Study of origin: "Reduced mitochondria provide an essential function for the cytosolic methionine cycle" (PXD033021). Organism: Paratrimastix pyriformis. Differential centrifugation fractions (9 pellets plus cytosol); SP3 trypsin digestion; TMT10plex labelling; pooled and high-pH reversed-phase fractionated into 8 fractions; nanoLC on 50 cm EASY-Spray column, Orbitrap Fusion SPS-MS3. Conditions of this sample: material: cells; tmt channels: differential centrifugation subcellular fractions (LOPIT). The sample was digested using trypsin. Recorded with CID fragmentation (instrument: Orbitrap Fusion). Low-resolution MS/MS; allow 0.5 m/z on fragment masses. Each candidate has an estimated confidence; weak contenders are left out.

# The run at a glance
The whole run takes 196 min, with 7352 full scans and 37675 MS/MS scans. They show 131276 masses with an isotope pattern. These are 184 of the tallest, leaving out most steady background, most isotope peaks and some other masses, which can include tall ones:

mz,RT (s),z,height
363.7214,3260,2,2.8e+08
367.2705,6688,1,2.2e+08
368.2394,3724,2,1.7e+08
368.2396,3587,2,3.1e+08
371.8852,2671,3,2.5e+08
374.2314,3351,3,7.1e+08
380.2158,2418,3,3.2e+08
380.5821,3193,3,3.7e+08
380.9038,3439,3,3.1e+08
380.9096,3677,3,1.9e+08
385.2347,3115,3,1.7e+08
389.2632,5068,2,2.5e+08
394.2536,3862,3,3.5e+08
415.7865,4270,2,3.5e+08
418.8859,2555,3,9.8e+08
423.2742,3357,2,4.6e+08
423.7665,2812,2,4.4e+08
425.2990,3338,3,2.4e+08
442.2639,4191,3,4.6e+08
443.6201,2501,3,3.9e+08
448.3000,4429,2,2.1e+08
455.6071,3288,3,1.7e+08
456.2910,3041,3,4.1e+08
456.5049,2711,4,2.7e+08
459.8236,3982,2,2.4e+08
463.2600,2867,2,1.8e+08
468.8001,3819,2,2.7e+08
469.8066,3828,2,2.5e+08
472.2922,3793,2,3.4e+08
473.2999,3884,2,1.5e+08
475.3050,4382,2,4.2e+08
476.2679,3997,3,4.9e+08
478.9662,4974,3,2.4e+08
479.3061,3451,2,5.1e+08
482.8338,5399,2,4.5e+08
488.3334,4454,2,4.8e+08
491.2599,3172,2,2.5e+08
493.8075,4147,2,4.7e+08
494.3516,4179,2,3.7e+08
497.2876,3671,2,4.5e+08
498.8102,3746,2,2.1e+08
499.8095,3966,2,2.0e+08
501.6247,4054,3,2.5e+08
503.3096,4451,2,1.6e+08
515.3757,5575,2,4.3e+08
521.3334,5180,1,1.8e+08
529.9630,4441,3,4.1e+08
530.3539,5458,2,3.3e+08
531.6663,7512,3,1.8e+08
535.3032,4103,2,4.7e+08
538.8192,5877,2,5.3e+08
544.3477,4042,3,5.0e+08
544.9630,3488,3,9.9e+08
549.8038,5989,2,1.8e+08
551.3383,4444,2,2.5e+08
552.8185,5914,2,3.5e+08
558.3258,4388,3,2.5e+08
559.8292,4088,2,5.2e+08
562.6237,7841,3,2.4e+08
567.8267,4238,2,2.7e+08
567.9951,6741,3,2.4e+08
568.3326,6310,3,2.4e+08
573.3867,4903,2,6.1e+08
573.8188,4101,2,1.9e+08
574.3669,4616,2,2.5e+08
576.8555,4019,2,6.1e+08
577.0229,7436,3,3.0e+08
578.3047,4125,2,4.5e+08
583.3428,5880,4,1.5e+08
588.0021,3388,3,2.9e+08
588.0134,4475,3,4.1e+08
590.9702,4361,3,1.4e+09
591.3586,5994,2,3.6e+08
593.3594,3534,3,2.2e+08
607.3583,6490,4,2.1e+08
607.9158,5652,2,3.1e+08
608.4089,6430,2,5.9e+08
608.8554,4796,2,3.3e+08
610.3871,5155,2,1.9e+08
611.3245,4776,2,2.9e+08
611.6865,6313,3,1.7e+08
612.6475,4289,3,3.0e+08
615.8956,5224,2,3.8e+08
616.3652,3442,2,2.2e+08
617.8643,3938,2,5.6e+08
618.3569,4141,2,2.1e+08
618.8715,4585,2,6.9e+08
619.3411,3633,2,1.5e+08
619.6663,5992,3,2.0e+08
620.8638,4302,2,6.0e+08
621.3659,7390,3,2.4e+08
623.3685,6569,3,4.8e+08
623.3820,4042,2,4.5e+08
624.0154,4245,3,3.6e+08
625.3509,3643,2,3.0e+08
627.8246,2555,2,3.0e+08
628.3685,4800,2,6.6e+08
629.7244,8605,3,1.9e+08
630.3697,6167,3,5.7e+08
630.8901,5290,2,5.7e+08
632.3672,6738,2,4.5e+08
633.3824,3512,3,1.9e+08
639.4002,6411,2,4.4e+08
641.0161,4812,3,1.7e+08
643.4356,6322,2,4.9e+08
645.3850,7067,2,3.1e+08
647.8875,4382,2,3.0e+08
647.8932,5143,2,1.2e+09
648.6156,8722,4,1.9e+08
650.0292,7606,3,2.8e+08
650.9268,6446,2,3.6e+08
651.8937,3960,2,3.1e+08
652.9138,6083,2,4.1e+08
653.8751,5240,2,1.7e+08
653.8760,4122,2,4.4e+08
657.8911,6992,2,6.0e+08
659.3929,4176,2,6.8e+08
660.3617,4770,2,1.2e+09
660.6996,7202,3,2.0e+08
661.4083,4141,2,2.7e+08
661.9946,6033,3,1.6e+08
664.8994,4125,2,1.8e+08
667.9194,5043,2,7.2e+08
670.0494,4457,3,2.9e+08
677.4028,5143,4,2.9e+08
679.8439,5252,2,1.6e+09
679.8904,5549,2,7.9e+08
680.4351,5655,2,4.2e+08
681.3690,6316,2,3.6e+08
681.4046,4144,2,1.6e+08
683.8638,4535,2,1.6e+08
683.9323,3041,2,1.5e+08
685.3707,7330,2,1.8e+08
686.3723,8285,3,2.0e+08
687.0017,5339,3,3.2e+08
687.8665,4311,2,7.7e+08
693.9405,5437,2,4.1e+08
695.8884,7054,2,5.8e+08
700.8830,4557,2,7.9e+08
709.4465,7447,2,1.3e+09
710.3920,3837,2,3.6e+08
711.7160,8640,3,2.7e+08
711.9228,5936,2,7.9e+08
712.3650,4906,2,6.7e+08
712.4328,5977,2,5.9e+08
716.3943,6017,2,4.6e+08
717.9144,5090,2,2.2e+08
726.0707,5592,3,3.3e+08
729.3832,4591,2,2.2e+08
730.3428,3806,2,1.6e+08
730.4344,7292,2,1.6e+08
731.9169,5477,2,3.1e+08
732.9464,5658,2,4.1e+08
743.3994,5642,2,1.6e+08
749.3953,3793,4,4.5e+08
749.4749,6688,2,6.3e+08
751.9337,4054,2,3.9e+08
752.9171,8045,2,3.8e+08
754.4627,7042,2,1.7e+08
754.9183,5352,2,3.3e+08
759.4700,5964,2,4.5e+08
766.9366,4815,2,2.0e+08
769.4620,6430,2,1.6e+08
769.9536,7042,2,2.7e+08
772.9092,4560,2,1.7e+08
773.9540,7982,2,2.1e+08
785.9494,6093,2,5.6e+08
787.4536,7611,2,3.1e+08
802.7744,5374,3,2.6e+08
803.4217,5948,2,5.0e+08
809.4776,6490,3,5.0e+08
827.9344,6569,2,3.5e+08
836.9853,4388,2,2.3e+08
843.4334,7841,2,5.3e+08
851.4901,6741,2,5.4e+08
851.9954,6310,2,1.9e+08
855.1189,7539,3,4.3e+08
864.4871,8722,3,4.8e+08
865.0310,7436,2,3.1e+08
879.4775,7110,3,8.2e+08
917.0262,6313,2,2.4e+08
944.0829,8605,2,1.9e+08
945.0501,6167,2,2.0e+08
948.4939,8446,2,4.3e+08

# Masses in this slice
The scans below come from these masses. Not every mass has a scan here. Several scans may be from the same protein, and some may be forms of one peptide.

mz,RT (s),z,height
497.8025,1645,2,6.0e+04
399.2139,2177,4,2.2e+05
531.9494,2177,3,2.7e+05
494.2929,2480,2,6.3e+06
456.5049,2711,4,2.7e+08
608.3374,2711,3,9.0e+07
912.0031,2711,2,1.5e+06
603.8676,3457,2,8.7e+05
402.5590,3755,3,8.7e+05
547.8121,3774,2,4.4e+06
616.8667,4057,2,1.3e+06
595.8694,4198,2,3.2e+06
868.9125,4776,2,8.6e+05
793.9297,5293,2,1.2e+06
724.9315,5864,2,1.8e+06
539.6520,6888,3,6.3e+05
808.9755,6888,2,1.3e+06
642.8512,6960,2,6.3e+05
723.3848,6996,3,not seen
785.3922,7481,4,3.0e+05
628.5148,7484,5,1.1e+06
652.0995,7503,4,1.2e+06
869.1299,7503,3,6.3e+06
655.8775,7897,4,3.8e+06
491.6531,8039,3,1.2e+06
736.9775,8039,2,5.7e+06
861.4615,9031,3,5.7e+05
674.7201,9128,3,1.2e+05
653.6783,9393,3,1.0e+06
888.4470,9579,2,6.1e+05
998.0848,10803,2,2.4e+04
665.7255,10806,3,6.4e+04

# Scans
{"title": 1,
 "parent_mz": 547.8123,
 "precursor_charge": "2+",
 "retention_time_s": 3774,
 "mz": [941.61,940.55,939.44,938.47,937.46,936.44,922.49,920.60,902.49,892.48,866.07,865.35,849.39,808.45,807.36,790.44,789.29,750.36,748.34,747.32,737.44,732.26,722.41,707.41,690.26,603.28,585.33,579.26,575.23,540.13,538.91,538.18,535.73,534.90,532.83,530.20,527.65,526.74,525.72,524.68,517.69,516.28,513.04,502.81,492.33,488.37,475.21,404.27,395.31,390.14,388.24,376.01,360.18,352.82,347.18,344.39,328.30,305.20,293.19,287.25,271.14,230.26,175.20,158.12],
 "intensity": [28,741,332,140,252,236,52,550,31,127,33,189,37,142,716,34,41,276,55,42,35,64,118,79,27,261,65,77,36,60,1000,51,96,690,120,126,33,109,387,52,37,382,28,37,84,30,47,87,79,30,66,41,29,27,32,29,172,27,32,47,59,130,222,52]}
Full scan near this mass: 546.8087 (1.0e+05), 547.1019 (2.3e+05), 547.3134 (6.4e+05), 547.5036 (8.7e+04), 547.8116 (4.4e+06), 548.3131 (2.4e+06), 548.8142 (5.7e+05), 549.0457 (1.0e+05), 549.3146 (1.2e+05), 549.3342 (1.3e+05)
Ion assignments: 175.20 [y1]; 492.33 [y4]; 579.26 [y5]; 707.41 [y6]; 808.45 [y7]; 287.25 [b1]; 388.24 [b2]; 516.28 [b3]; 603.28 [b4]; 750.36 [b5]; 807.36 [b6]; 920.60 [b7]; 158.12 [y1-NH3]; 271.14 [y2-NH3]; 475.21 [y4-NH3]; 690.26 [y6-NH3]; 585.33 [b4-H2O]; 902.49 [b7-H2O]; 360.18 [a2]; 488.37 [a3]; 722.41 [a5]; 892.48 [a7]; 538.91 [prec-H2O 2+]
Rank 1: [+229.1629]-GTQSFGLR 99%
Source protein: Ribosomal protein L37 (PAPYR_5387, A0ABQ8UJ75)

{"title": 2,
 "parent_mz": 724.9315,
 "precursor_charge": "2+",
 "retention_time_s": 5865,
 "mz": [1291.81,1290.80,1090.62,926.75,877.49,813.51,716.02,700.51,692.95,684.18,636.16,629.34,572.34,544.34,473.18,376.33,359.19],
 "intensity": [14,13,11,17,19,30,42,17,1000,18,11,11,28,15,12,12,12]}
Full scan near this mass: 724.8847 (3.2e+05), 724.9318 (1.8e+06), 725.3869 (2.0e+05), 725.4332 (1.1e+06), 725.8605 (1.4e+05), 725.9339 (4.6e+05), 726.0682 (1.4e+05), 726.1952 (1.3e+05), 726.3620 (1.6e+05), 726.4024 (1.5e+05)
Ion assignments: 376.33 [y1]; 572.34 [b3]; 629.34 [b4]; 813.51 [b6]; 544.34 [a3]; 716.02 [prec-H2O 2+]
Rank 1: [+229.1629]-ENVGALLM[+15.9949]K[+229.1629] 90%
Source protein: Lysophosphatidylcholine acyltransferase 2 (PAPYR_711, A0ABQ8UU98)

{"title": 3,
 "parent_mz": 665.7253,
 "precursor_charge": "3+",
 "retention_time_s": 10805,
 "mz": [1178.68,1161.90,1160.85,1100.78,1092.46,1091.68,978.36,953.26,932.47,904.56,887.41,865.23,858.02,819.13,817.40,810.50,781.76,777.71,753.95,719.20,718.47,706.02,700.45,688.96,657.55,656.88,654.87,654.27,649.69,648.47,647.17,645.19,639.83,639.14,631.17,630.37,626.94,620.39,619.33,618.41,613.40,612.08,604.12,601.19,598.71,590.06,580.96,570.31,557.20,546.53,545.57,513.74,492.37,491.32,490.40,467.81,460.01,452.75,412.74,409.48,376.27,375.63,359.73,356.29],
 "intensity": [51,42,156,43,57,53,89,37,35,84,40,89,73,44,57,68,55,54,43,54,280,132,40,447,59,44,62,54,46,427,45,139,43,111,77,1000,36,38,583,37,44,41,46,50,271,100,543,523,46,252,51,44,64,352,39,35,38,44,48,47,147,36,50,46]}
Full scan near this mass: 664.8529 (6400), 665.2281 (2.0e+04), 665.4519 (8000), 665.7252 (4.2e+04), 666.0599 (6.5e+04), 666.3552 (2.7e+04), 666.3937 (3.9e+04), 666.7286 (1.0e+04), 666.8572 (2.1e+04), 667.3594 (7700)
Ion assignments: 376.27 [y1]; 491.32 [y2]; 619.33 [y3]; 718.47 [y4]; 359.73 [y4 2+]; 817.40 [y5]; 904.56 [y6]; 452.75 [y6 2+]; 1091.68 [b7]; 546.53 [b7 2+]; 1178.68 [b8]; 590.06 [b8 2+]; 639.14 [b9 2+]; 688.96 [b10 2+]; 810.50 [b12 2+]; 700.45 [y4-H2O]; 580.96 [b8-H2O 2+]; 630.37 [b9-H2O 2+]; 492.37 [y2 M+1]; 620.39 [y3 M+1]
Rank 1: [+229.1629]-MLLYDLISVVQDK[+229.1629] 99%
Source protein: Hemerythrin-like domain-containing protein (PAPYR_4877, A0ABQ8UM77)

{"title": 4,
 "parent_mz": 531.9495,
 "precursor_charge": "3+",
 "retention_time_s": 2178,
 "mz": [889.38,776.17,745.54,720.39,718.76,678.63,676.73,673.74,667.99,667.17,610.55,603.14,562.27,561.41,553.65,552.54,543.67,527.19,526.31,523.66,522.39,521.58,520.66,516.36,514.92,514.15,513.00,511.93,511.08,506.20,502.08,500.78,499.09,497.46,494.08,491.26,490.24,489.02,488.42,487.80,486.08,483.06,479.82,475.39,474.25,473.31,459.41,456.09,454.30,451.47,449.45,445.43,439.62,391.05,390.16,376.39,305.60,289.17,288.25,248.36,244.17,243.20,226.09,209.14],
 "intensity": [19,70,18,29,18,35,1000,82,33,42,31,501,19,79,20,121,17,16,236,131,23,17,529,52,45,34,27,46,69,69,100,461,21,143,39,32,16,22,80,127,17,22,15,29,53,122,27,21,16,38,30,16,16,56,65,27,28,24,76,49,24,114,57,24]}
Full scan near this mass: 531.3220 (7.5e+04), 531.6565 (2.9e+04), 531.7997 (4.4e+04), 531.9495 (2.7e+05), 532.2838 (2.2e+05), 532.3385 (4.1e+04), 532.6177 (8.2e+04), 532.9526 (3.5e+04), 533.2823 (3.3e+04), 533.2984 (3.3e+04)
Ion assignments: 376.39 [y1]; 473.31 [y2]; 459.41 [y6 2+]; 487.80 [y7 2+]; 603.14 [y9 2+]; 676.73 [y10 2+]; 243.20 [b2]; 390.16 [b3]; 491.26 [b4]; 561.41 [b10 2+]; 226.09 [b2-NH3]; 552.54 [y8 2+ or b10-H2O 2+]; 526.31 [prec-H2O 3+]
Rank 1: NQFTEGHVAHPK[+229.1629] 99%
Source protein: Ribosomal protein L37 (PAPYR_5387, A0ABQ8UJ75)

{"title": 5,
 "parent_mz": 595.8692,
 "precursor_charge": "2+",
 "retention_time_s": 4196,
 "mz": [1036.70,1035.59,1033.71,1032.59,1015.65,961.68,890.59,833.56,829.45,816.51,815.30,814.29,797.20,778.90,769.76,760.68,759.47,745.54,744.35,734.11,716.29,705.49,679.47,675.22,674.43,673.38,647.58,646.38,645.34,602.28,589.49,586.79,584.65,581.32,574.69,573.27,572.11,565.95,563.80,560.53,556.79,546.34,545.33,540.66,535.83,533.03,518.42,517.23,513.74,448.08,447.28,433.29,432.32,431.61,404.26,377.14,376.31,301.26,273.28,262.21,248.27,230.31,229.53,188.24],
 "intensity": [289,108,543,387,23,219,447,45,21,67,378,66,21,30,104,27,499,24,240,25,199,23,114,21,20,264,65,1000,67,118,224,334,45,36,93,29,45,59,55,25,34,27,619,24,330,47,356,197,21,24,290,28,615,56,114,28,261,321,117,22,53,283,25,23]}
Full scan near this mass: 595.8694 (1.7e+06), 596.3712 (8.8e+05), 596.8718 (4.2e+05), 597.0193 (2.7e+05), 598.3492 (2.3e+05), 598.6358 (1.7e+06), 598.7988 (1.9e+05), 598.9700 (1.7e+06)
Ion assignments: 376.31 [y1]; 447.28 [y2]; 518.42 [y3]; 589.49 [y4]; 646.38 [y5]; 759.47 [y6]; 890.59 [y7]; 301.26 [b1]; 432.32 [b2]; 545.33 [b3]; 602.28 [b4]; 673.38 [b5]; 744.35 [b6]; 815.30 [b7]; 273.28 [a1]; 404.26 [a2]; 517.23 [a3]; 645.34 [a5]; 586.79 [prec-H2O 2+]; 377.14 [y1 M+1]; 433.29 [b2 M+1]; 448.08 [y2 M+1]; 546.34 [b3 M+1]; 647.58 [y5 M+1]; 674.43 [b5 M+1]; 745.54 [b6 M+1]
Rank 1: [+229.1629]-AMIGAAAK[+229.1629] 99%
Source protein: Lysophosphatidylcholine acyltransferase 2 (PAPYR_711, A0ABQ8UU98)

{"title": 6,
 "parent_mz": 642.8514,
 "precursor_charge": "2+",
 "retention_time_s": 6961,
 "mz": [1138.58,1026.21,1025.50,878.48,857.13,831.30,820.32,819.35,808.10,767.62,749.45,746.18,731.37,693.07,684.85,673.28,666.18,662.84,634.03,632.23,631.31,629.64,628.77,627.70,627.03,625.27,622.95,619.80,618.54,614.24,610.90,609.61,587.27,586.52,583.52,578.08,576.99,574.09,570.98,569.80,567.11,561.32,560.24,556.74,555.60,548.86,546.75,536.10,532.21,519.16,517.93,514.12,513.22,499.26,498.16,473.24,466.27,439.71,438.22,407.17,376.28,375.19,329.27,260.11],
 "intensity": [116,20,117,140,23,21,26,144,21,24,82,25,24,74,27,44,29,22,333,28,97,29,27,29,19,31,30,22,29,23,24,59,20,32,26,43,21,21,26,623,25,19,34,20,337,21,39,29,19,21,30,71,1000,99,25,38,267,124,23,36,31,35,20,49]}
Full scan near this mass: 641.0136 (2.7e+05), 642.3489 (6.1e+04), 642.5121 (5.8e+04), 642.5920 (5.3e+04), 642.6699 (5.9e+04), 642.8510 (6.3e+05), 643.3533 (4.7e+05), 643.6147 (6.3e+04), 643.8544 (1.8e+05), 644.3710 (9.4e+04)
Ion assignments: 260.11 [y2]; 407.17 [y3]; 819.35 [y6]; 329.27 [b1]; 466.27 [b2]; 749.45 [b4]; 878.48 [b5]; 439.71 [b5 2+]; 1025.50 [b6]; 513.22 [b6 2+]; 1138.58 [b7]; 569.80 [b7 2+]; 731.37 [b4-H2O]; 438.22 [a2]; 634.03 [prec-H2O 2+]; 820.32 [y6 M+1]
Rank 1: [+229.1629]-VHPWEFLQ 99%
Source protein: Alpha-galactosidase (PAPYR_53, A0ABQ8V192)

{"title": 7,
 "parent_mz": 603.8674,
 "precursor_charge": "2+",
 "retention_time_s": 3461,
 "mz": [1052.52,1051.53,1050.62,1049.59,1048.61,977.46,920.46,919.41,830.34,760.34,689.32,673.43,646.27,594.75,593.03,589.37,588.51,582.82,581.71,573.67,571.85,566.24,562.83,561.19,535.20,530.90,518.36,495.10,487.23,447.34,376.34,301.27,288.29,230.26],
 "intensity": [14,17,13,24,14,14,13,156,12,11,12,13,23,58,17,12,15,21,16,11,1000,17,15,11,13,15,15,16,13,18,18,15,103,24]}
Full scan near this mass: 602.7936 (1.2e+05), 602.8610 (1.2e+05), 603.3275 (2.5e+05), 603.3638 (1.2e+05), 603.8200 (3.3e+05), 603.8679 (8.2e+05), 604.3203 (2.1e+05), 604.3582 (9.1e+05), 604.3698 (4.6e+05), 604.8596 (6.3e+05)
Against scan 5, the neutral mass is about 16.00 Da heavier. The peaks in common include scan 5's y1, y2 and y5.
Ion assignments: 376.34 [y1]; 447.34 [y2]; 646.27 [y5]; 594.75 [prec-H2O 2+]
Rank 1: [+229.1629]-AM[+15.9949]IGAAAK[+229.1629] 90%
Source protein: Lysophosphatidylcholine acyltransferase 2 (PAPYR_711, A0ABQ8UU98)

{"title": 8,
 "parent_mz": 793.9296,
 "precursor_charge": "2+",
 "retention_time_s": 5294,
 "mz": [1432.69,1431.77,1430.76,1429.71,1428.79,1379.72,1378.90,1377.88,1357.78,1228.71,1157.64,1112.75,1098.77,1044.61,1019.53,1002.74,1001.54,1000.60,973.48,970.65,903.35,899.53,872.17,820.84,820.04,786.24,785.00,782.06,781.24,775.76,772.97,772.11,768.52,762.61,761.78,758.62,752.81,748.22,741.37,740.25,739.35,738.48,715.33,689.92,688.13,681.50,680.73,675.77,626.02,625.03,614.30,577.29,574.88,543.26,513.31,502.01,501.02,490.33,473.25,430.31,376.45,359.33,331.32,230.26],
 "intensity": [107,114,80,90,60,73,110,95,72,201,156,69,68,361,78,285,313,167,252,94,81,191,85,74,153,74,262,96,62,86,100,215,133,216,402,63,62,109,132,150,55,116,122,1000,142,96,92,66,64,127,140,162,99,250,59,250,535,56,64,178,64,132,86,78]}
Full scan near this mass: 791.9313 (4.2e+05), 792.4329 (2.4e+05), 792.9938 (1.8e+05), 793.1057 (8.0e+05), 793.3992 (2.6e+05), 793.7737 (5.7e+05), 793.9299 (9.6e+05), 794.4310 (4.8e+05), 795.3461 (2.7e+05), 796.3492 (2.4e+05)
Ion assignments: 688.13 [y6]; 973.48 [y9]; 1044.61 [y10]; 1157.64 [y11]; 1228.71 [y12]; 359.33 [b1]; 430.31 [b2]; 543.26 [b3]; 614.30 [b4]; 715.33 [b5]; 899.53 [b7]; 970.65 [b8]; 1098.77 [b9]; 768.52 [b6-H2O]; 331.32 [a1]; 785.00 [prec-H2O 2+]
Rank 1: [+229.1629]-EALATAIAQC[+57.0215]GPR 99%
Source protein: Uncharacterized protein (PAPYR_3268, A0ABQ8UTD4)

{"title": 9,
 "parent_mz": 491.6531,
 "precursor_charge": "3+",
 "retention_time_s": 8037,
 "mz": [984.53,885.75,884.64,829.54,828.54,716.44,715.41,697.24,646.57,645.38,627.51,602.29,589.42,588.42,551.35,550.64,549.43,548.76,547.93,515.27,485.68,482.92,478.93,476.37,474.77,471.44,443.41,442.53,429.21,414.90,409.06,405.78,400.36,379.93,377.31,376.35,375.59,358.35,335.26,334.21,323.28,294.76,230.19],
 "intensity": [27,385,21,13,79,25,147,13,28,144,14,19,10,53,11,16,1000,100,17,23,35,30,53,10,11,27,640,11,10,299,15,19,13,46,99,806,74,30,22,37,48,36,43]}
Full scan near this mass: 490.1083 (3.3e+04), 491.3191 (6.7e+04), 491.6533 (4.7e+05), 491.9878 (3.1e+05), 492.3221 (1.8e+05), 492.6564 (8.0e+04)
Ion assignments: 376.35 [y1]; 588.42 [y3]; 294.76 [y3 2+]; 645.38 [y4]; 323.28 [y4 2+]; 379.93 [y5 2+]; 715.41 [b8]; 828.54 [b9]; 414.90 [b9 2+]; 885.75 [b10]; 443.41 [b10 2+]; 984.53 [b11]; 549.43 [b12 2+]; 471.44 [y2-H2O]; 485.68 [prec-H2O 3+]; 377.31 [y1 M+1]; 589.42 [y3 M+1]; 646.57 [y4 M+1]; 716.44 [b8 M+1]; 829.54 [b9 M+1]
Rank 1: GVAFVAAVLGVLK[+229.1629] 99%
Source protein: Linear gramicidin synthase subunit C (PAPYR_1943, A0ABQ8UQE5)

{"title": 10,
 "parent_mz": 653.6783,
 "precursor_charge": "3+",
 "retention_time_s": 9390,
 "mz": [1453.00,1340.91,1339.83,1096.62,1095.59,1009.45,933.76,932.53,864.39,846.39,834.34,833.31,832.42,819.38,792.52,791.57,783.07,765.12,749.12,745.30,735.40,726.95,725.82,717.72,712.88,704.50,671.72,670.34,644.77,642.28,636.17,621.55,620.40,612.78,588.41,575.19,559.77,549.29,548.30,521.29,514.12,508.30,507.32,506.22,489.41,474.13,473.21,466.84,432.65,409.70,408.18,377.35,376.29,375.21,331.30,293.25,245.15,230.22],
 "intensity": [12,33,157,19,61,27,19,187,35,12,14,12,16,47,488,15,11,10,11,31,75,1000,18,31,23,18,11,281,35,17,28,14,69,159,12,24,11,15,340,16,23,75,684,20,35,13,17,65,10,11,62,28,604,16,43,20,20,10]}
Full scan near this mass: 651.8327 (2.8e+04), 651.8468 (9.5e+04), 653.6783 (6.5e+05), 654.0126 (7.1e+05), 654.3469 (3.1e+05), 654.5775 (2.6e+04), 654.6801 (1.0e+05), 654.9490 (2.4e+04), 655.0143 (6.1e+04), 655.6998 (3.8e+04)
Ion assignments: none made
Rank 1: unknown

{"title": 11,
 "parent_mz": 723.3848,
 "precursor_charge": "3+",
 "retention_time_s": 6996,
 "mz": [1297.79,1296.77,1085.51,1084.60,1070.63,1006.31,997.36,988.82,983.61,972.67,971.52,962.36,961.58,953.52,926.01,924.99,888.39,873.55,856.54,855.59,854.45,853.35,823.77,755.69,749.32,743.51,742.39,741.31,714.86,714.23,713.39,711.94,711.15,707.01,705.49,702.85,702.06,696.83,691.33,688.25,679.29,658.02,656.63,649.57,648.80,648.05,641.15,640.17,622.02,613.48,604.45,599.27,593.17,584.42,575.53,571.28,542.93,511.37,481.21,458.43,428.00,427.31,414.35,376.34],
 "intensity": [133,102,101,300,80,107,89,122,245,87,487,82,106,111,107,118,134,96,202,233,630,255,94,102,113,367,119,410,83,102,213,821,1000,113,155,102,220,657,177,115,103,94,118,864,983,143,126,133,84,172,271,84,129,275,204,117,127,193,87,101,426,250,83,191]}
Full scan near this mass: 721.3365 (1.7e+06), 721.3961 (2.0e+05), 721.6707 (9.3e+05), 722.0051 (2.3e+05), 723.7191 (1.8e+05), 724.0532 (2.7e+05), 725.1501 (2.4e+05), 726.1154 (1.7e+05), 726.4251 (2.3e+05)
Ion assignments: 511.37 [y4]; 741.31 [y6]; 854.45 [y7]; 428.00 [y7 2+]; 983.61 [y8]; 599.27 [y10 2+]; 713.39 [y12 2+]; 458.43 [b2]; 743.51 [b5]; 971.52 [b7]; 658.02 [b10 2+]; 584.42 [b9-H2O 2+]; 1296.77 [b10-H2O]; 648.80 [b10-H2O 2+]; 542.93 [y9 2+ or b8 2+]; 571.28 [y15 3+ or b3]; 1084.60 [y9 or b8]; 742.39 [y6 M+1]; 855.59 [y7 M+1]; 972.67 [b7 M+1]
Rank 1: [+229.1629]-EVLGDLDLTEITEHQAR 99%
Source protein: OV-16 antigen (PAPYR_2988, A0ABQ8UNK3)

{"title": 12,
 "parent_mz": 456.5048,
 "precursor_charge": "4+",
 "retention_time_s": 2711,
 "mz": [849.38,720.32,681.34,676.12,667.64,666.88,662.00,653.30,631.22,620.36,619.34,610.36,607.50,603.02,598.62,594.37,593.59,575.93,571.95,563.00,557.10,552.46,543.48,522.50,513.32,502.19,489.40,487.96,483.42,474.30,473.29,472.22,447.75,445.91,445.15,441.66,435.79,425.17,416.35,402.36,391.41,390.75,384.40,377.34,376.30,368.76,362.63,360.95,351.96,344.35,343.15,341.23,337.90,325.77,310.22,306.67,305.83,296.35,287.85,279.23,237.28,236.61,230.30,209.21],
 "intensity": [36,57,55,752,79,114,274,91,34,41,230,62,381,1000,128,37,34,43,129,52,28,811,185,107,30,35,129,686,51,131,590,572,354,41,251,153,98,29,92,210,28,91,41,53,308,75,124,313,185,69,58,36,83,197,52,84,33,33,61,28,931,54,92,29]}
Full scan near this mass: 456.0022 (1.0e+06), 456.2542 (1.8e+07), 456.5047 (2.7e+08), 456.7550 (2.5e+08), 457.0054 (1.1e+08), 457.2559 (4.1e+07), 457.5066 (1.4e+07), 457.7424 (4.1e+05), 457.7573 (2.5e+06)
Relative to scan 4, this peptide measures about 229.16 Da heavier. Recurring here: that scan's y1, y2, y7 2+ and y9 2+. Moved by the same mass, divided by the ion's charge: that scan's b2 to 472.22, b3 to 619.34, b4 to 720.32, b10 2+ to 676.12.
Ion assignments: 376.30 [y1]; 473.29 [y2]; 237.28 [y2 2+]; 610.36 [y3]; 681.34 [y4]; 390.75 [y5 2+]; 306.67 [y6 3+]; 487.96 [y7 2+]; 325.77 [y7 3+]; 552.46 [y8 2+]; 603.02 [y9 2+]; 402.36 [y9 3+]; 344.35 [b1]; 472.22 [b2]; 619.34 [b3]; 720.32 [b4]; 849.38 [b5]; 522.50 [b7 2+]; 571.95 [b8 2+]; 607.50 [b9 2+]; 676.12 [b10 2+]; 543.48 [y8-H2O 2+]; 666.88 [b10-H2O 2+]; 377.34 [y1 M+1]; 474.30 [y2 M+1]; 620.36 [b3 M+1]
Rank 1: [+229.1629]-NQFTEGHVAHPK[+229.1629] 99%
Source protein: Ribosomal protein L37 (PAPYR_5387, A0ABQ8UJ75)

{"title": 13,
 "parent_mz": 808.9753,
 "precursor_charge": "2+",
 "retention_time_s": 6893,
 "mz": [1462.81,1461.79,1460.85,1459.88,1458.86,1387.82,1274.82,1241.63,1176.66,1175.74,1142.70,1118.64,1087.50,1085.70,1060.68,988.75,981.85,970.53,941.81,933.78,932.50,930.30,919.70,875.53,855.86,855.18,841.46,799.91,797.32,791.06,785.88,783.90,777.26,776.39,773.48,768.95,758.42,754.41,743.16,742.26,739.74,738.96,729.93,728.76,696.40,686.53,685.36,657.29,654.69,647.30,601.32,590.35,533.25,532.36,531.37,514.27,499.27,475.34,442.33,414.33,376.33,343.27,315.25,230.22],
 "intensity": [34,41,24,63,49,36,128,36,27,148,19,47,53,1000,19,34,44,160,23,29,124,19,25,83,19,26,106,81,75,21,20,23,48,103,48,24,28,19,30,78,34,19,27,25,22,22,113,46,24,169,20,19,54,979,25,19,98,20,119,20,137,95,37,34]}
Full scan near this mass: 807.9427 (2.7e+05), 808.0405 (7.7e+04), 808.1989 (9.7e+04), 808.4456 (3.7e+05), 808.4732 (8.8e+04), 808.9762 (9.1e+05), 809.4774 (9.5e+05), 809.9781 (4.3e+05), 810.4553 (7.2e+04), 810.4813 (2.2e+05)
Ion assignments: 376.33 [y1]; 475.34 [y2]; 532.36 [y3]; 647.30 [y4]; 776.39 [y5]; 875.53 [y6]; 932.50 [y7]; 1118.64 [y8]; 1175.74 [y9]; 1274.82 [y10]; 343.27 [b1]; 442.33 [b2]; 499.27 [b3]; 685.36 [b4]; 841.46 [b6]; 970.53 [b7]; 1085.70 [b8]; 1241.63 [b10]; 758.42 [y5-H2O]; 315.25 [a1]; 414.33 [a2]; 799.91 [prec-H2O 2+]; 533.25 [y3 M+1]; 686.53 [b4 M+1]; 777.26 [y5 M+1]; 1176.66 [y9 M+1]
Rank 1: [+229.1629]-IVGWGVEN[+0.9840]GVK[+229.1629] 99%
Source protein: Cathepsin B (PAPYR_952, A0ABQ8UT81)

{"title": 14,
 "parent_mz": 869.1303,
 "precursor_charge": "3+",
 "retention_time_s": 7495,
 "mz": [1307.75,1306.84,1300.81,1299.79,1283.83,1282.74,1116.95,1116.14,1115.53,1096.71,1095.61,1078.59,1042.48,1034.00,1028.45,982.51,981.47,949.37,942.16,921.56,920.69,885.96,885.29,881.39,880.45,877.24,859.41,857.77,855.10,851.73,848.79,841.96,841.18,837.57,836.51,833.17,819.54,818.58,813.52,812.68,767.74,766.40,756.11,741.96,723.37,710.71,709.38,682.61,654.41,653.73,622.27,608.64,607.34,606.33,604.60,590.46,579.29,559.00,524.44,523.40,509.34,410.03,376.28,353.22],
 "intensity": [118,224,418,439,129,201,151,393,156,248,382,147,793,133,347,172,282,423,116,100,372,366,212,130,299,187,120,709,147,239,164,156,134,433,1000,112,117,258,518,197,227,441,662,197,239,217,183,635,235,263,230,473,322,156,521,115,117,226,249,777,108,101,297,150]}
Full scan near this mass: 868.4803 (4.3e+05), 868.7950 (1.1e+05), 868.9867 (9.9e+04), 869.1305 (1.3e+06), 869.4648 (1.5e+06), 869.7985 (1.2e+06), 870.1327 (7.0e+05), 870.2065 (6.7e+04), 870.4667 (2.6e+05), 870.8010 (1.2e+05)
Ion assignments: 376.28 [y1]; 523.40 [y2]; 709.38 [y3]; 766.40 [y4]; 880.45 [y5]; 981.47 [y6]; 1095.61 [y7]; 1299.79 [y9]; 885.29 [y13 2+]; 942.16 [y14 2+]; 509.34 [b3]; 723.37 [b5]; 836.51 [b6]; 604.60 [b9 2+]; 1306.84 [b10]; 653.73 [b10 2+]; 682.61 [b11 2+]; 756.11 [b12 2+]; 920.69 [b15 2+]; 949.37 [b16 2+]; 1042.48 [b17 2+]; 1115.53 [b18 2+]; 1078.59 [y7-NH3]; 818.58 [b6-H2O]; 819.54 [b6-H2O M+1]; 837.57 [b6 M+1]; 881.39 [y5 M+1]; 982.51 [y6 M+1]; 1096.71 [y7 M+1]; 1300.81 [y9 M+1]; 1307.75 [b10 M+1]
Rank 1: [+229.1629]-AHALTLPNC[+57.0215]VGFNTNGWFK[+229.1629] 99%
Source protein: Alpha-galactosidase (PAPYR_53, A0ABQ8V192)

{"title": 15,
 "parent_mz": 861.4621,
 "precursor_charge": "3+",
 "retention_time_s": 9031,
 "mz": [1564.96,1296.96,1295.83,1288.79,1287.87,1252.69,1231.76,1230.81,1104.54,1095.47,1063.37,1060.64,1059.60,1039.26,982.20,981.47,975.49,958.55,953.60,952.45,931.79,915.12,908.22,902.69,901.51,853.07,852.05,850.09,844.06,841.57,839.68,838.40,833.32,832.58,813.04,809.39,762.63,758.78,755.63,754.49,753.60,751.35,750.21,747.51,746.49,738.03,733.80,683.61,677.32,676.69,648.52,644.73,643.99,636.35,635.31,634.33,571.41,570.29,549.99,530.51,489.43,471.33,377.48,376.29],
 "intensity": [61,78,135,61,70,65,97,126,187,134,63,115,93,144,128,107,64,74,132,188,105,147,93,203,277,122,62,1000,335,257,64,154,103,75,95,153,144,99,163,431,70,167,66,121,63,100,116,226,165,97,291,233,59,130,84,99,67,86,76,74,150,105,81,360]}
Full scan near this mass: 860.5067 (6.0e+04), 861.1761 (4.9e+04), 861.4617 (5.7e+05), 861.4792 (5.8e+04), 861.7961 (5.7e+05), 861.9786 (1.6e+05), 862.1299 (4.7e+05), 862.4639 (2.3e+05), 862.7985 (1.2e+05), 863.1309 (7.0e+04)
Ion assignments: 376.29 [y1]; 489.43 [y2]; 636.35 [y3]; 751.35 [y4]; 838.40 [y5]; 952.45 [y6]; 1295.83 [y9]; 648.52 [y9 2+]; 677.32 [y10 2+]; 733.80 [y11 2+]; 762.63 [y12 2+]; 813.04 [y13 2+]; 841.57 [y14 2+]; 915.12 [y15 2+]; 1063.37 [y18 2+]; 570.29 [b4]; 683.61 [b5]; 754.49 [b6]; 901.51 [b7]; 958.55 [b8]; 1059.60 [b9]; 530.51 [b9 2+]; 1230.81 [b11]; 1287.87 [b12]; 644.73 [b12 2+]; 471.33 [y2-H2O]; 832.58 [y14-H2O 2+]; 549.99 [b10-H2O 2+]; 377.48 [y1 M+1]; 755.63 [b6 M+1]; 902.69 [b7 M+1]; 953.60 [y6 M+1]; 1231.76 [b11 M+1]; 1288.79 [b12 M+1]; 1296.96 [y9 M+1]
Rank 1: [+229.1629]-GAVLLAFGTGNGPDMNSDFLK[+229.1629] 99%
Source protein: asparaginase (PAPYR_931, A0ABQ8UV37)

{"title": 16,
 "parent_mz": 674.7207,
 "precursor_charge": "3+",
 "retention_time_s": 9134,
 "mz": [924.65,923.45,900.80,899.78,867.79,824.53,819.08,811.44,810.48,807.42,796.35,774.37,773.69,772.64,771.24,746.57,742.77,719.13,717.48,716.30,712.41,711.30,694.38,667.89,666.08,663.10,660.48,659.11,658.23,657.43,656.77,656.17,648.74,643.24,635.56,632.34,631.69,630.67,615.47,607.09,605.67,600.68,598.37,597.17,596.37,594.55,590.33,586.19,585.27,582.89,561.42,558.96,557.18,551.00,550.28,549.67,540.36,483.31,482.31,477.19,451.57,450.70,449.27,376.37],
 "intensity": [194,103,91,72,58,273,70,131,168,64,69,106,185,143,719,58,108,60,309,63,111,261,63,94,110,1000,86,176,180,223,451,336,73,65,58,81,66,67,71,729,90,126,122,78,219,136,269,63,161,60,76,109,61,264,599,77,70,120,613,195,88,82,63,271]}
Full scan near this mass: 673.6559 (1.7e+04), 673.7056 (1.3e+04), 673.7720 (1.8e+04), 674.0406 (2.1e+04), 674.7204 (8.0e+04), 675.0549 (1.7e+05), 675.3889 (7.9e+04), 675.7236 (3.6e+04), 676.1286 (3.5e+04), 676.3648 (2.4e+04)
Ion assignments: 482.31 [y4]; 596.37 [y6]; 711.30 [y7]; 810.48 [y8]; 923.45 [y9]; 550.28 [b8 2+]; 607.09 [b9 2+]; 656.77 [b10 2+]; 771.24 [b13 2+]; 924.65 [b16 2+]; 694.38 [y7-NH3]; 483.31 [y4 M+1]; 597.17 [y6 M+1]; 712.41 [y7 M+1]
Rank 1: [+229.1629]-SLLEVEQALVDGGPPLR 90%
Source protein: OV-16 antigen (PAPYR_2988, A0ABQ8UNK3)

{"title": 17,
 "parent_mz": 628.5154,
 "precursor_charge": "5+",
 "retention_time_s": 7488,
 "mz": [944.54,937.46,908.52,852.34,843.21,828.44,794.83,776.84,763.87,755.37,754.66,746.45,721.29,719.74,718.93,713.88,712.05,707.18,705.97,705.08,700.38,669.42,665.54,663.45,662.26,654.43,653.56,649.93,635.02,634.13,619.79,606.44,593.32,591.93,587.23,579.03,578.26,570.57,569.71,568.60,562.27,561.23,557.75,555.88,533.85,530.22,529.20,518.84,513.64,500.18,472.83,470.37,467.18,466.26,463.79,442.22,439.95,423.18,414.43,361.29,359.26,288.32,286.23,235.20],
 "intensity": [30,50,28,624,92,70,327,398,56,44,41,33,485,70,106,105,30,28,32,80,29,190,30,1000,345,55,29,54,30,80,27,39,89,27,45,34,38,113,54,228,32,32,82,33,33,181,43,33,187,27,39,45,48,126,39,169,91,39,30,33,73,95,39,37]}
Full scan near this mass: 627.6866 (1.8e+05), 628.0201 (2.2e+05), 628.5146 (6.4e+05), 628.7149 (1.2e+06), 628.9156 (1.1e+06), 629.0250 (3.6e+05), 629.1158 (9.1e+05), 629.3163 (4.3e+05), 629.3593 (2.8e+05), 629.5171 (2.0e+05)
Relative to scan 6, this peptide measures about 1853.85 Da heavier. Shared peaks include scan 6's b2, b5 2+ and b6 2+.
Ion assignments: 288.32 [y2]; 500.18 [y4]; 663.45 [y11 2+]; 721.29 [y12 2+]; 794.83 [y13 2+]; 530.22 [y13 3+]; 852.34 [y14 2+]; 568.60 [y14 3+]; 908.52 [y15 2+]; 466.26 [b2]; 439.95 [b5 2+]; 513.64 [b6 2+]; 662.26 [b9 2+]; 718.93 [b10 2+]; 776.84 [b11 2+]; 843.21 [y14-H2O 2+ or y14-NH3 2+]; 467.18 [b2 M+1]
Rank 1: [+229.1629]-VHPWEFLQGIDFDGSDIC[+57.0215]HRPDLR 99%
Source protein: Alpha-galactosidase (PAPYR_53, A0ABQ8V192)

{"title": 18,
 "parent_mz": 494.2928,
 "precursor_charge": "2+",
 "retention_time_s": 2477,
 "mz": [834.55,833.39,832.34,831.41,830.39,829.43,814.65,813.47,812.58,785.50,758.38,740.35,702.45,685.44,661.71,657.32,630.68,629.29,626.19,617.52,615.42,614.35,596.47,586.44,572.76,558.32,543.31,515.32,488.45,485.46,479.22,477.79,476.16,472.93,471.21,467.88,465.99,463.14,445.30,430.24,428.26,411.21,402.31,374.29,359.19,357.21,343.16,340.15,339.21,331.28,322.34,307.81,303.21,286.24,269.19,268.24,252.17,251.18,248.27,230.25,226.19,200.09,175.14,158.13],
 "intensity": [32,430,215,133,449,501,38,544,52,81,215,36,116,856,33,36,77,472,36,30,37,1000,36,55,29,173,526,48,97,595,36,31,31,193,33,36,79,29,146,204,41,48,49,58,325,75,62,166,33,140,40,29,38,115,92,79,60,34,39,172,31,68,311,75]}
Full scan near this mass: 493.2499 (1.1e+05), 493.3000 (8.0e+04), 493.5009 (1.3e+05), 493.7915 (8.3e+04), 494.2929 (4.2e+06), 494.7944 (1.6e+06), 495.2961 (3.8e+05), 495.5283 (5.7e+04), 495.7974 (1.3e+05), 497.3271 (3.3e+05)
Ion assignments: 175.14 [y1]; 303.21 [y2]; 374.29 [y3]; 445.30 [y4]; 558.32 [y5]; 629.29 [y6]; 359.19 [b1]; 430.24 [b2]; 543.31 [b3]; 614.35 [b4]; 685.44 [b5]; 813.47 [b6]; 158.13 [y1-NH3]; 286.24 [y2-NH3]; 357.21 [y3-NH3]; 428.26 [y4-NH3]; 331.28 [a1]; 402.31 [a2]; 515.32 [a3]; 785.50 [a6]; 485.46 [prec-H2O 2+]; 615.42 [b4 M+1]; 814.65 [b6 M+1]
Rank 1: [+229.1629]-EALAAQR 99%
Source protein: Lysophosphatidylcholine acyltransferase 2 (PAPYR_711, A0ABQ8UU98)

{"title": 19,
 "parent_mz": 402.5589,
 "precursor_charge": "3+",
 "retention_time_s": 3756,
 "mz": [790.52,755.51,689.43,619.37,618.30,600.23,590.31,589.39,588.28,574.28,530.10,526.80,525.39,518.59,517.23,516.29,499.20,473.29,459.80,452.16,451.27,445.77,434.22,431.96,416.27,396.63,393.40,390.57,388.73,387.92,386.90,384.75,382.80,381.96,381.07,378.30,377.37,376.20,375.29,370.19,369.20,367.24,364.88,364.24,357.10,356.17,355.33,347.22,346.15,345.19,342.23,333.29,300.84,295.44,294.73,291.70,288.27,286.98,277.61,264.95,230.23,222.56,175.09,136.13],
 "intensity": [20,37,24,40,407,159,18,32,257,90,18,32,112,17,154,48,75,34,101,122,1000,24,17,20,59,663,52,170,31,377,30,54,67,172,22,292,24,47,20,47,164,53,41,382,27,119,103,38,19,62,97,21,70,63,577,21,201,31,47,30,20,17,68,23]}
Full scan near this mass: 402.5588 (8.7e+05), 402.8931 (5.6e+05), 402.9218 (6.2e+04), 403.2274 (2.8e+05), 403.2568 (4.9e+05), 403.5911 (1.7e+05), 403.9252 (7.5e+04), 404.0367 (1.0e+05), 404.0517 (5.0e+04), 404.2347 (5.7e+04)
Ion assignments: 175.09 [y1]; 288.27 [y2]; 451.27 [y3]; 588.28 [y4]; 294.73 [y4 2+]; 689.43 [y5]; 345.19 [y5 2+]; 790.52 [y6]; 416.27 [b1]; 517.23 [b2]; 618.30 [b3]; 755.51 [b4]; 378.30 [b4 2+]; 459.80 [b5 2+]; 516.29 [b6 2+]; 499.20 [b2-H2O]; 600.23 [b3-H2O]; 369.20 [b4-H2O 2+]; 396.63 [prec-H2O 3+]; 136.13 [immonium Y]; 452.16 [y3 M+1]; 589.39 [y4 M+1]; 619.37 [b3 M+1]
Rank 1: [+229.1629]-WTTHYLR 99%
Source protein: Glucosamine-6-phosphate deaminase 1 (PAPYR_3177, A0ABQ8USP2)

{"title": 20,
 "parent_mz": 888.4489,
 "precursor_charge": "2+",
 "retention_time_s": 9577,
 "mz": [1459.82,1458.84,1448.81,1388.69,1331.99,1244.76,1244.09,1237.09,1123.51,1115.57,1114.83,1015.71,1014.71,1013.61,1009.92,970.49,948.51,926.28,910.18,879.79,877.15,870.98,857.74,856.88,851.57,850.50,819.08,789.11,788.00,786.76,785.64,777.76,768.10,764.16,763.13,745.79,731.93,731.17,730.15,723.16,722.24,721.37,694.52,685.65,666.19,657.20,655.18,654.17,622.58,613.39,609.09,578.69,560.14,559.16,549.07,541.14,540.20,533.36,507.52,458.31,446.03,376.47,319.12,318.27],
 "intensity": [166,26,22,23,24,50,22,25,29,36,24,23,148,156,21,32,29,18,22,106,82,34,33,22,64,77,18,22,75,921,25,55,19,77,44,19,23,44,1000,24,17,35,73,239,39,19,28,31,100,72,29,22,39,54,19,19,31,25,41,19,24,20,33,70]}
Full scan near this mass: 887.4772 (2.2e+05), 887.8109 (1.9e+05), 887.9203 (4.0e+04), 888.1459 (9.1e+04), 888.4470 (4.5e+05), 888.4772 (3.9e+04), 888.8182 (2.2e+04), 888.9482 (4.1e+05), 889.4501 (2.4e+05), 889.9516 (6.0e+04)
Ion assignments: 318.27 [y2]; 533.36 [y5]; 540.20 [b2]; 850.50 [b5]; 1013.61 [b6]; 1458.84 [b11]; 879.79 [prec-H2O 2+]
Rank 1: [+229.1629]-YFNPVYTESGALW 80%
Source protein: Lysophosphatidylcholine acyltransferase 2 (PAPYR_711, A0ABQ8UU98), if the peptide is right

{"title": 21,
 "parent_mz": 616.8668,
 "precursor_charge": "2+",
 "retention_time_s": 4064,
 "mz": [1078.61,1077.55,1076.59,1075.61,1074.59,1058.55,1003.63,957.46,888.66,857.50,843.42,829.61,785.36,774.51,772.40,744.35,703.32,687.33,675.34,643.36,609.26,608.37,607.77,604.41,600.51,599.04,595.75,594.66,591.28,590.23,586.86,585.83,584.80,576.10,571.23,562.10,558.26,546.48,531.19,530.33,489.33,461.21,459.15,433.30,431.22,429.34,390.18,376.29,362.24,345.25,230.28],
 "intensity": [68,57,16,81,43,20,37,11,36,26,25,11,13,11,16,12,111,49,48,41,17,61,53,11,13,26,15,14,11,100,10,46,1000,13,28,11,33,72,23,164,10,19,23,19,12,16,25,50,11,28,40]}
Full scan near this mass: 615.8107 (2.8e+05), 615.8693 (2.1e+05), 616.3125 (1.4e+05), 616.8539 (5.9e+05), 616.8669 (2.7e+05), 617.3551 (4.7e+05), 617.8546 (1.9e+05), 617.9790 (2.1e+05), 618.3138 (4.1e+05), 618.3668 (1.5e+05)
Ion assignments: 376.29 [y1]; 546.48 [y3]; 675.34 [y4]; 888.66 [y6]; 345.25 [b1]; 459.15 [b2]; 558.26 [b3]; 687.33 [b4]; 857.50 [b6]; 530.33 [a3]
Rank 1: [+229.1629]-DNVEGLK[+229.1629] 99%
Source protein: Alpha-galactosidase (PAPYR_53, A0ABQ8V192)

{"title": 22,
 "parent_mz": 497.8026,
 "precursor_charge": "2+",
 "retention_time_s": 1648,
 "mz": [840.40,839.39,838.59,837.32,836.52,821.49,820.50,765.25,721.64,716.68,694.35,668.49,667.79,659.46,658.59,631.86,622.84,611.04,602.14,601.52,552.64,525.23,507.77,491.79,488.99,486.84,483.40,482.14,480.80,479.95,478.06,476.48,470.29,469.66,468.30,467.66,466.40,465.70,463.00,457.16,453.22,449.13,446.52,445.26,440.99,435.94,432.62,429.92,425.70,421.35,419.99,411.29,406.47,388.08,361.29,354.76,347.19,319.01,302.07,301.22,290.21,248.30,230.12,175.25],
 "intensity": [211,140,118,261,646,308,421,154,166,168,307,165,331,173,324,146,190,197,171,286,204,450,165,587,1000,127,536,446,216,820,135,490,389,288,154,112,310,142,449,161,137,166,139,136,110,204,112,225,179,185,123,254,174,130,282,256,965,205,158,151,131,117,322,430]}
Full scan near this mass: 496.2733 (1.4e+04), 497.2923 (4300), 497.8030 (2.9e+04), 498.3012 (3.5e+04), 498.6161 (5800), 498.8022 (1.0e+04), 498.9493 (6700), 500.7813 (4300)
Ion assignments: 175.25 [y1]; 470.29 [y4]; 694.35 [y6]; 301.22 [b1]; 388.08 [b2]; 525.23 [b3]; 820.50 [b6]; 453.22 [y4-NH3]; 488.99 [prec-H2O 2+]
Rank 1: [+229.1629]-ASHPVVR 70%
Source protein: Potassium transporter (PAPYR_5018, A0ABQ8UL57), if the peptide is right

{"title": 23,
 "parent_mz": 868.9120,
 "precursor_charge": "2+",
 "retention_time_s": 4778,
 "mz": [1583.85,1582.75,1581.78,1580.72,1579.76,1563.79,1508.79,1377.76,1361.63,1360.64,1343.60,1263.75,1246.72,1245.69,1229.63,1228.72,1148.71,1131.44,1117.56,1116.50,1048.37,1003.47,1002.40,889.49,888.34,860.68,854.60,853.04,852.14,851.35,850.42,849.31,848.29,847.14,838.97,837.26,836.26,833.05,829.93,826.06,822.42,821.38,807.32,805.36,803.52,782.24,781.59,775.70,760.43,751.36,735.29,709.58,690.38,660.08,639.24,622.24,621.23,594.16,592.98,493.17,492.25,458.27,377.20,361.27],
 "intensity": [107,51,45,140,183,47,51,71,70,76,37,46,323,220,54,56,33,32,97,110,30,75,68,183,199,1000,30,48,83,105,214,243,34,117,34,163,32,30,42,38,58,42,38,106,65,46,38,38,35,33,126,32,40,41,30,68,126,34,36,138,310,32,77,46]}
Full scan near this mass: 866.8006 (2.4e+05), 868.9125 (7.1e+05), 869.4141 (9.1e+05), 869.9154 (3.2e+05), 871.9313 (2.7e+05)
Ion assignments: 361.27 [y2]; 690.38 [y5]; 888.34 [y7]; 1002.40 [y8]; 1116.50 [y9]; 1360.64 [y11]; 377.20 [b1]; 492.25 [b2]; 621.23 [b3]; 735.29 [b4]; 849.31 [b5]; 458.27 [y3-NH3]; 1343.60 [y11-NH3]; 1131.44 [b8-NH3]; 821.38 [a5]; 860.68 [prec-NH3 2+]; 493.17 [b2 M+1]; 622.24 [b3 M+1]; 1117.56 [y9 M+1]; 1361.63 [y11 M+1]
Rank 1: [+229.1629]-FDENNPTTNNWR 99%
Source protein: Lysophosphatidylcholine acyltransferase 2 (PAPYR_711, A0ABQ8UU98)

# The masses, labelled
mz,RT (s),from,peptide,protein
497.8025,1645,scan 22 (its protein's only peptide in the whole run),[+229.1629]-ASHPVVR (uncertain),"Potassium transporter (A0ABQ8UL57), if the peptide is right (rests on one peptide)"
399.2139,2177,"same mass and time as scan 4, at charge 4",NQFTEGHVAHPK[+229.1629],Ribosomal protein L37 (A0ABQ8UJ75)
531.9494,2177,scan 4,NQFTEGHVAHPK[+229.1629],Ribosomal protein L37 (A0ABQ8UJ75)
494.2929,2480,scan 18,[+229.1629]-EALAAQR,Lysophosphatidylcholine acyltransferase 2 (A0ABQ8UU98)
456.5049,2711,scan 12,[+229.1629]-NQFTEGHVAHPK[+229.1629],Ribosomal protein L37 (A0ABQ8UJ75)
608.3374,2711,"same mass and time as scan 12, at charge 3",[+229.1629]-NQFTEGHVAHPK[+229.1629],Ribosomal protein L37 (A0ABQ8UJ75)
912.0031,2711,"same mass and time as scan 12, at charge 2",[+229.1629]-NQFTEGHVAHPK[+229.1629],Ribosomal protein L37 (A0ABQ8UJ75)
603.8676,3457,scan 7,[+229.1629]-AM[+15.9949]IGAAAK[+229.1629],Lysophosphatidylcholine acyltransferase 2 (A0ABQ8UU98)
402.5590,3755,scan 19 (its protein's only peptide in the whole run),[+229.1629]-WTTHYLR,Glucosamine-6-phosphate deaminase 1 (A0ABQ8USP2) (rests on one peptide)
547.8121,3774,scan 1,[+229.1629]-GTQSFGLR,Ribosomal protein L37 (A0ABQ8UJ75)
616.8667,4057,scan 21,[+229.1629]-DNVEGLK[+229.1629],Alpha-galactosidase (A0ABQ8V192)
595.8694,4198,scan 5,[+229.1629]-AMIGAAAK[+229.1629],Lysophosphatidylcholine acyltransferase 2 (A0ABQ8UU98)
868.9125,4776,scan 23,[+229.1629]-FDENNPTTNNWR,Lysophosphatidylcholine acyltransferase 2 (A0ABQ8UU98)
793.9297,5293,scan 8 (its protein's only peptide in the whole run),[+229.1629]-EALATAIAQC[+57.0215]GPR,Uncharacterized protein (A0ABQ8UTD4) (rests on one peptide)
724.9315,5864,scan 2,[+229.1629]-ENVGALLM[+15.9949]K[+229.1629],Lysophosphatidylcholine acyltransferase 2 (A0ABQ8UU98)
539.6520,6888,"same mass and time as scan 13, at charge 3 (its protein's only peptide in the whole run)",[+229.1629]-IVGWGVEN[+0.9840]GVK[+229.1629],Cathepsin B (A0ABQ8UT81) (rests on one peptide)
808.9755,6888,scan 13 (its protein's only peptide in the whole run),[+229.1629]-IVGWGVEN[+0.9840]GVK[+229.1629],Cathepsin B (A0ABQ8UT81) (rests on one peptide)
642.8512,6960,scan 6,[+229.1629]-VHPWEFLQ,Alpha-galactosidase (A0ABQ8V192)
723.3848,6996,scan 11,[+229.1629]-EVLGDLDLTEITEHQAR,OV-16 antigen (A0ABQ8UNK3)
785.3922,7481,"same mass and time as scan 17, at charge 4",[+229.1629]-VHPWEFLQGIDFDGSDIC[+57.0215]HRPDLR,Alpha-galactosidase (A0ABQ8V192)
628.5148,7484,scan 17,[+229.1629]-VHPWEFLQGIDFDGSDIC[+57.0215]HRPDLR,Alpha-galactosidase (A0ABQ8V192)
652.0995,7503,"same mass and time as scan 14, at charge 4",[+229.1629]-AHALTLPNC[+57.0215]VGFNTNGWFK[+229.1629],Alpha-galactosidase (A0ABQ8V192)
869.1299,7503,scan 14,[+229.1629]-AHALTLPNC[+57.0215]VGFNTNGWFK[+229.1629],Alpha-galactosidase (A0ABQ8V192)
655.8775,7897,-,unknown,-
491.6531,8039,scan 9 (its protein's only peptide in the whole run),GVAFVAAVLGVLK[+229.1629],Linear gramicidin synthase subunit C (A0ABQ8UQE5) (rests on one peptide)
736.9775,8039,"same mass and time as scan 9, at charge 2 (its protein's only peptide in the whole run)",GVAFVAAVLGVLK[+229.1629],Linear gramicidin synthase subunit C (A0ABQ8UQE5) (rests on one peptide)
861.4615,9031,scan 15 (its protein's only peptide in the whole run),[+229.1629]-GAVLLAFGTGNGPDMNSDFLK[+229.1629],asparaginase (A0ABQ8UV37) (rests on one peptide)
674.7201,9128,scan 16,[+229.1629]-SLLEVEQALVDGGPPLR,OV-16 antigen (A0ABQ8UNK3)
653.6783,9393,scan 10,unknown,-
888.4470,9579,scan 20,[+229.1629]-YFNPVYTESGALW (uncertain),"Lysophosphatidylcholine acyltransferase 2 (A0ABQ8UU98), if the peptide is right"
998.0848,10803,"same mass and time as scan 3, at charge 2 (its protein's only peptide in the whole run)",[+229.1629]-MLLYDLISVVQDK[+229.1629],Hemerythrin-like domain-containing protein (A0ABQ8UM77) (rests on one peptide)
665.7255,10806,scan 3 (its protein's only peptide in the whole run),[+229.1629]-MLLYDLISVVQDK[+229.1629],Hemerythrin-like domain-containing protein (A0ABQ8UM77) (rests on one peptide)

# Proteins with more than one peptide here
- Scans 1, 4 and 12: 2 peptides of Ribosomal protein L37 (PAPYR_5387, A0ABQ8UJ75). These scans cover residues 4-11 and 76-87 of its 96 residues.
- Scans 2, 5, 7, 18 and 23: 4 peptides of Lysophosphatidylcholine acyltransferase 2 (PAPYR_711, A0ABQ8UU98). These scans cover residues 73-84, 115-121, 164-171 and 187-195 of its 350 residues. Scan 20 may belong here too.
- Scans 6, 14, 17 and 21: 4 peptides of Alpha-galactosidase (PAPYR_53, A0ABQ8V192). These scans cover residues 38-56, 103-109 and 151-174 of its 223 residues.
- Scans 11 and 16: 2 peptides of OV-16 antigen (PAPYR_2988, A0ABQ8UNK3). These scans cover residues 29-45 and 1737-1753 of its 3983 residues.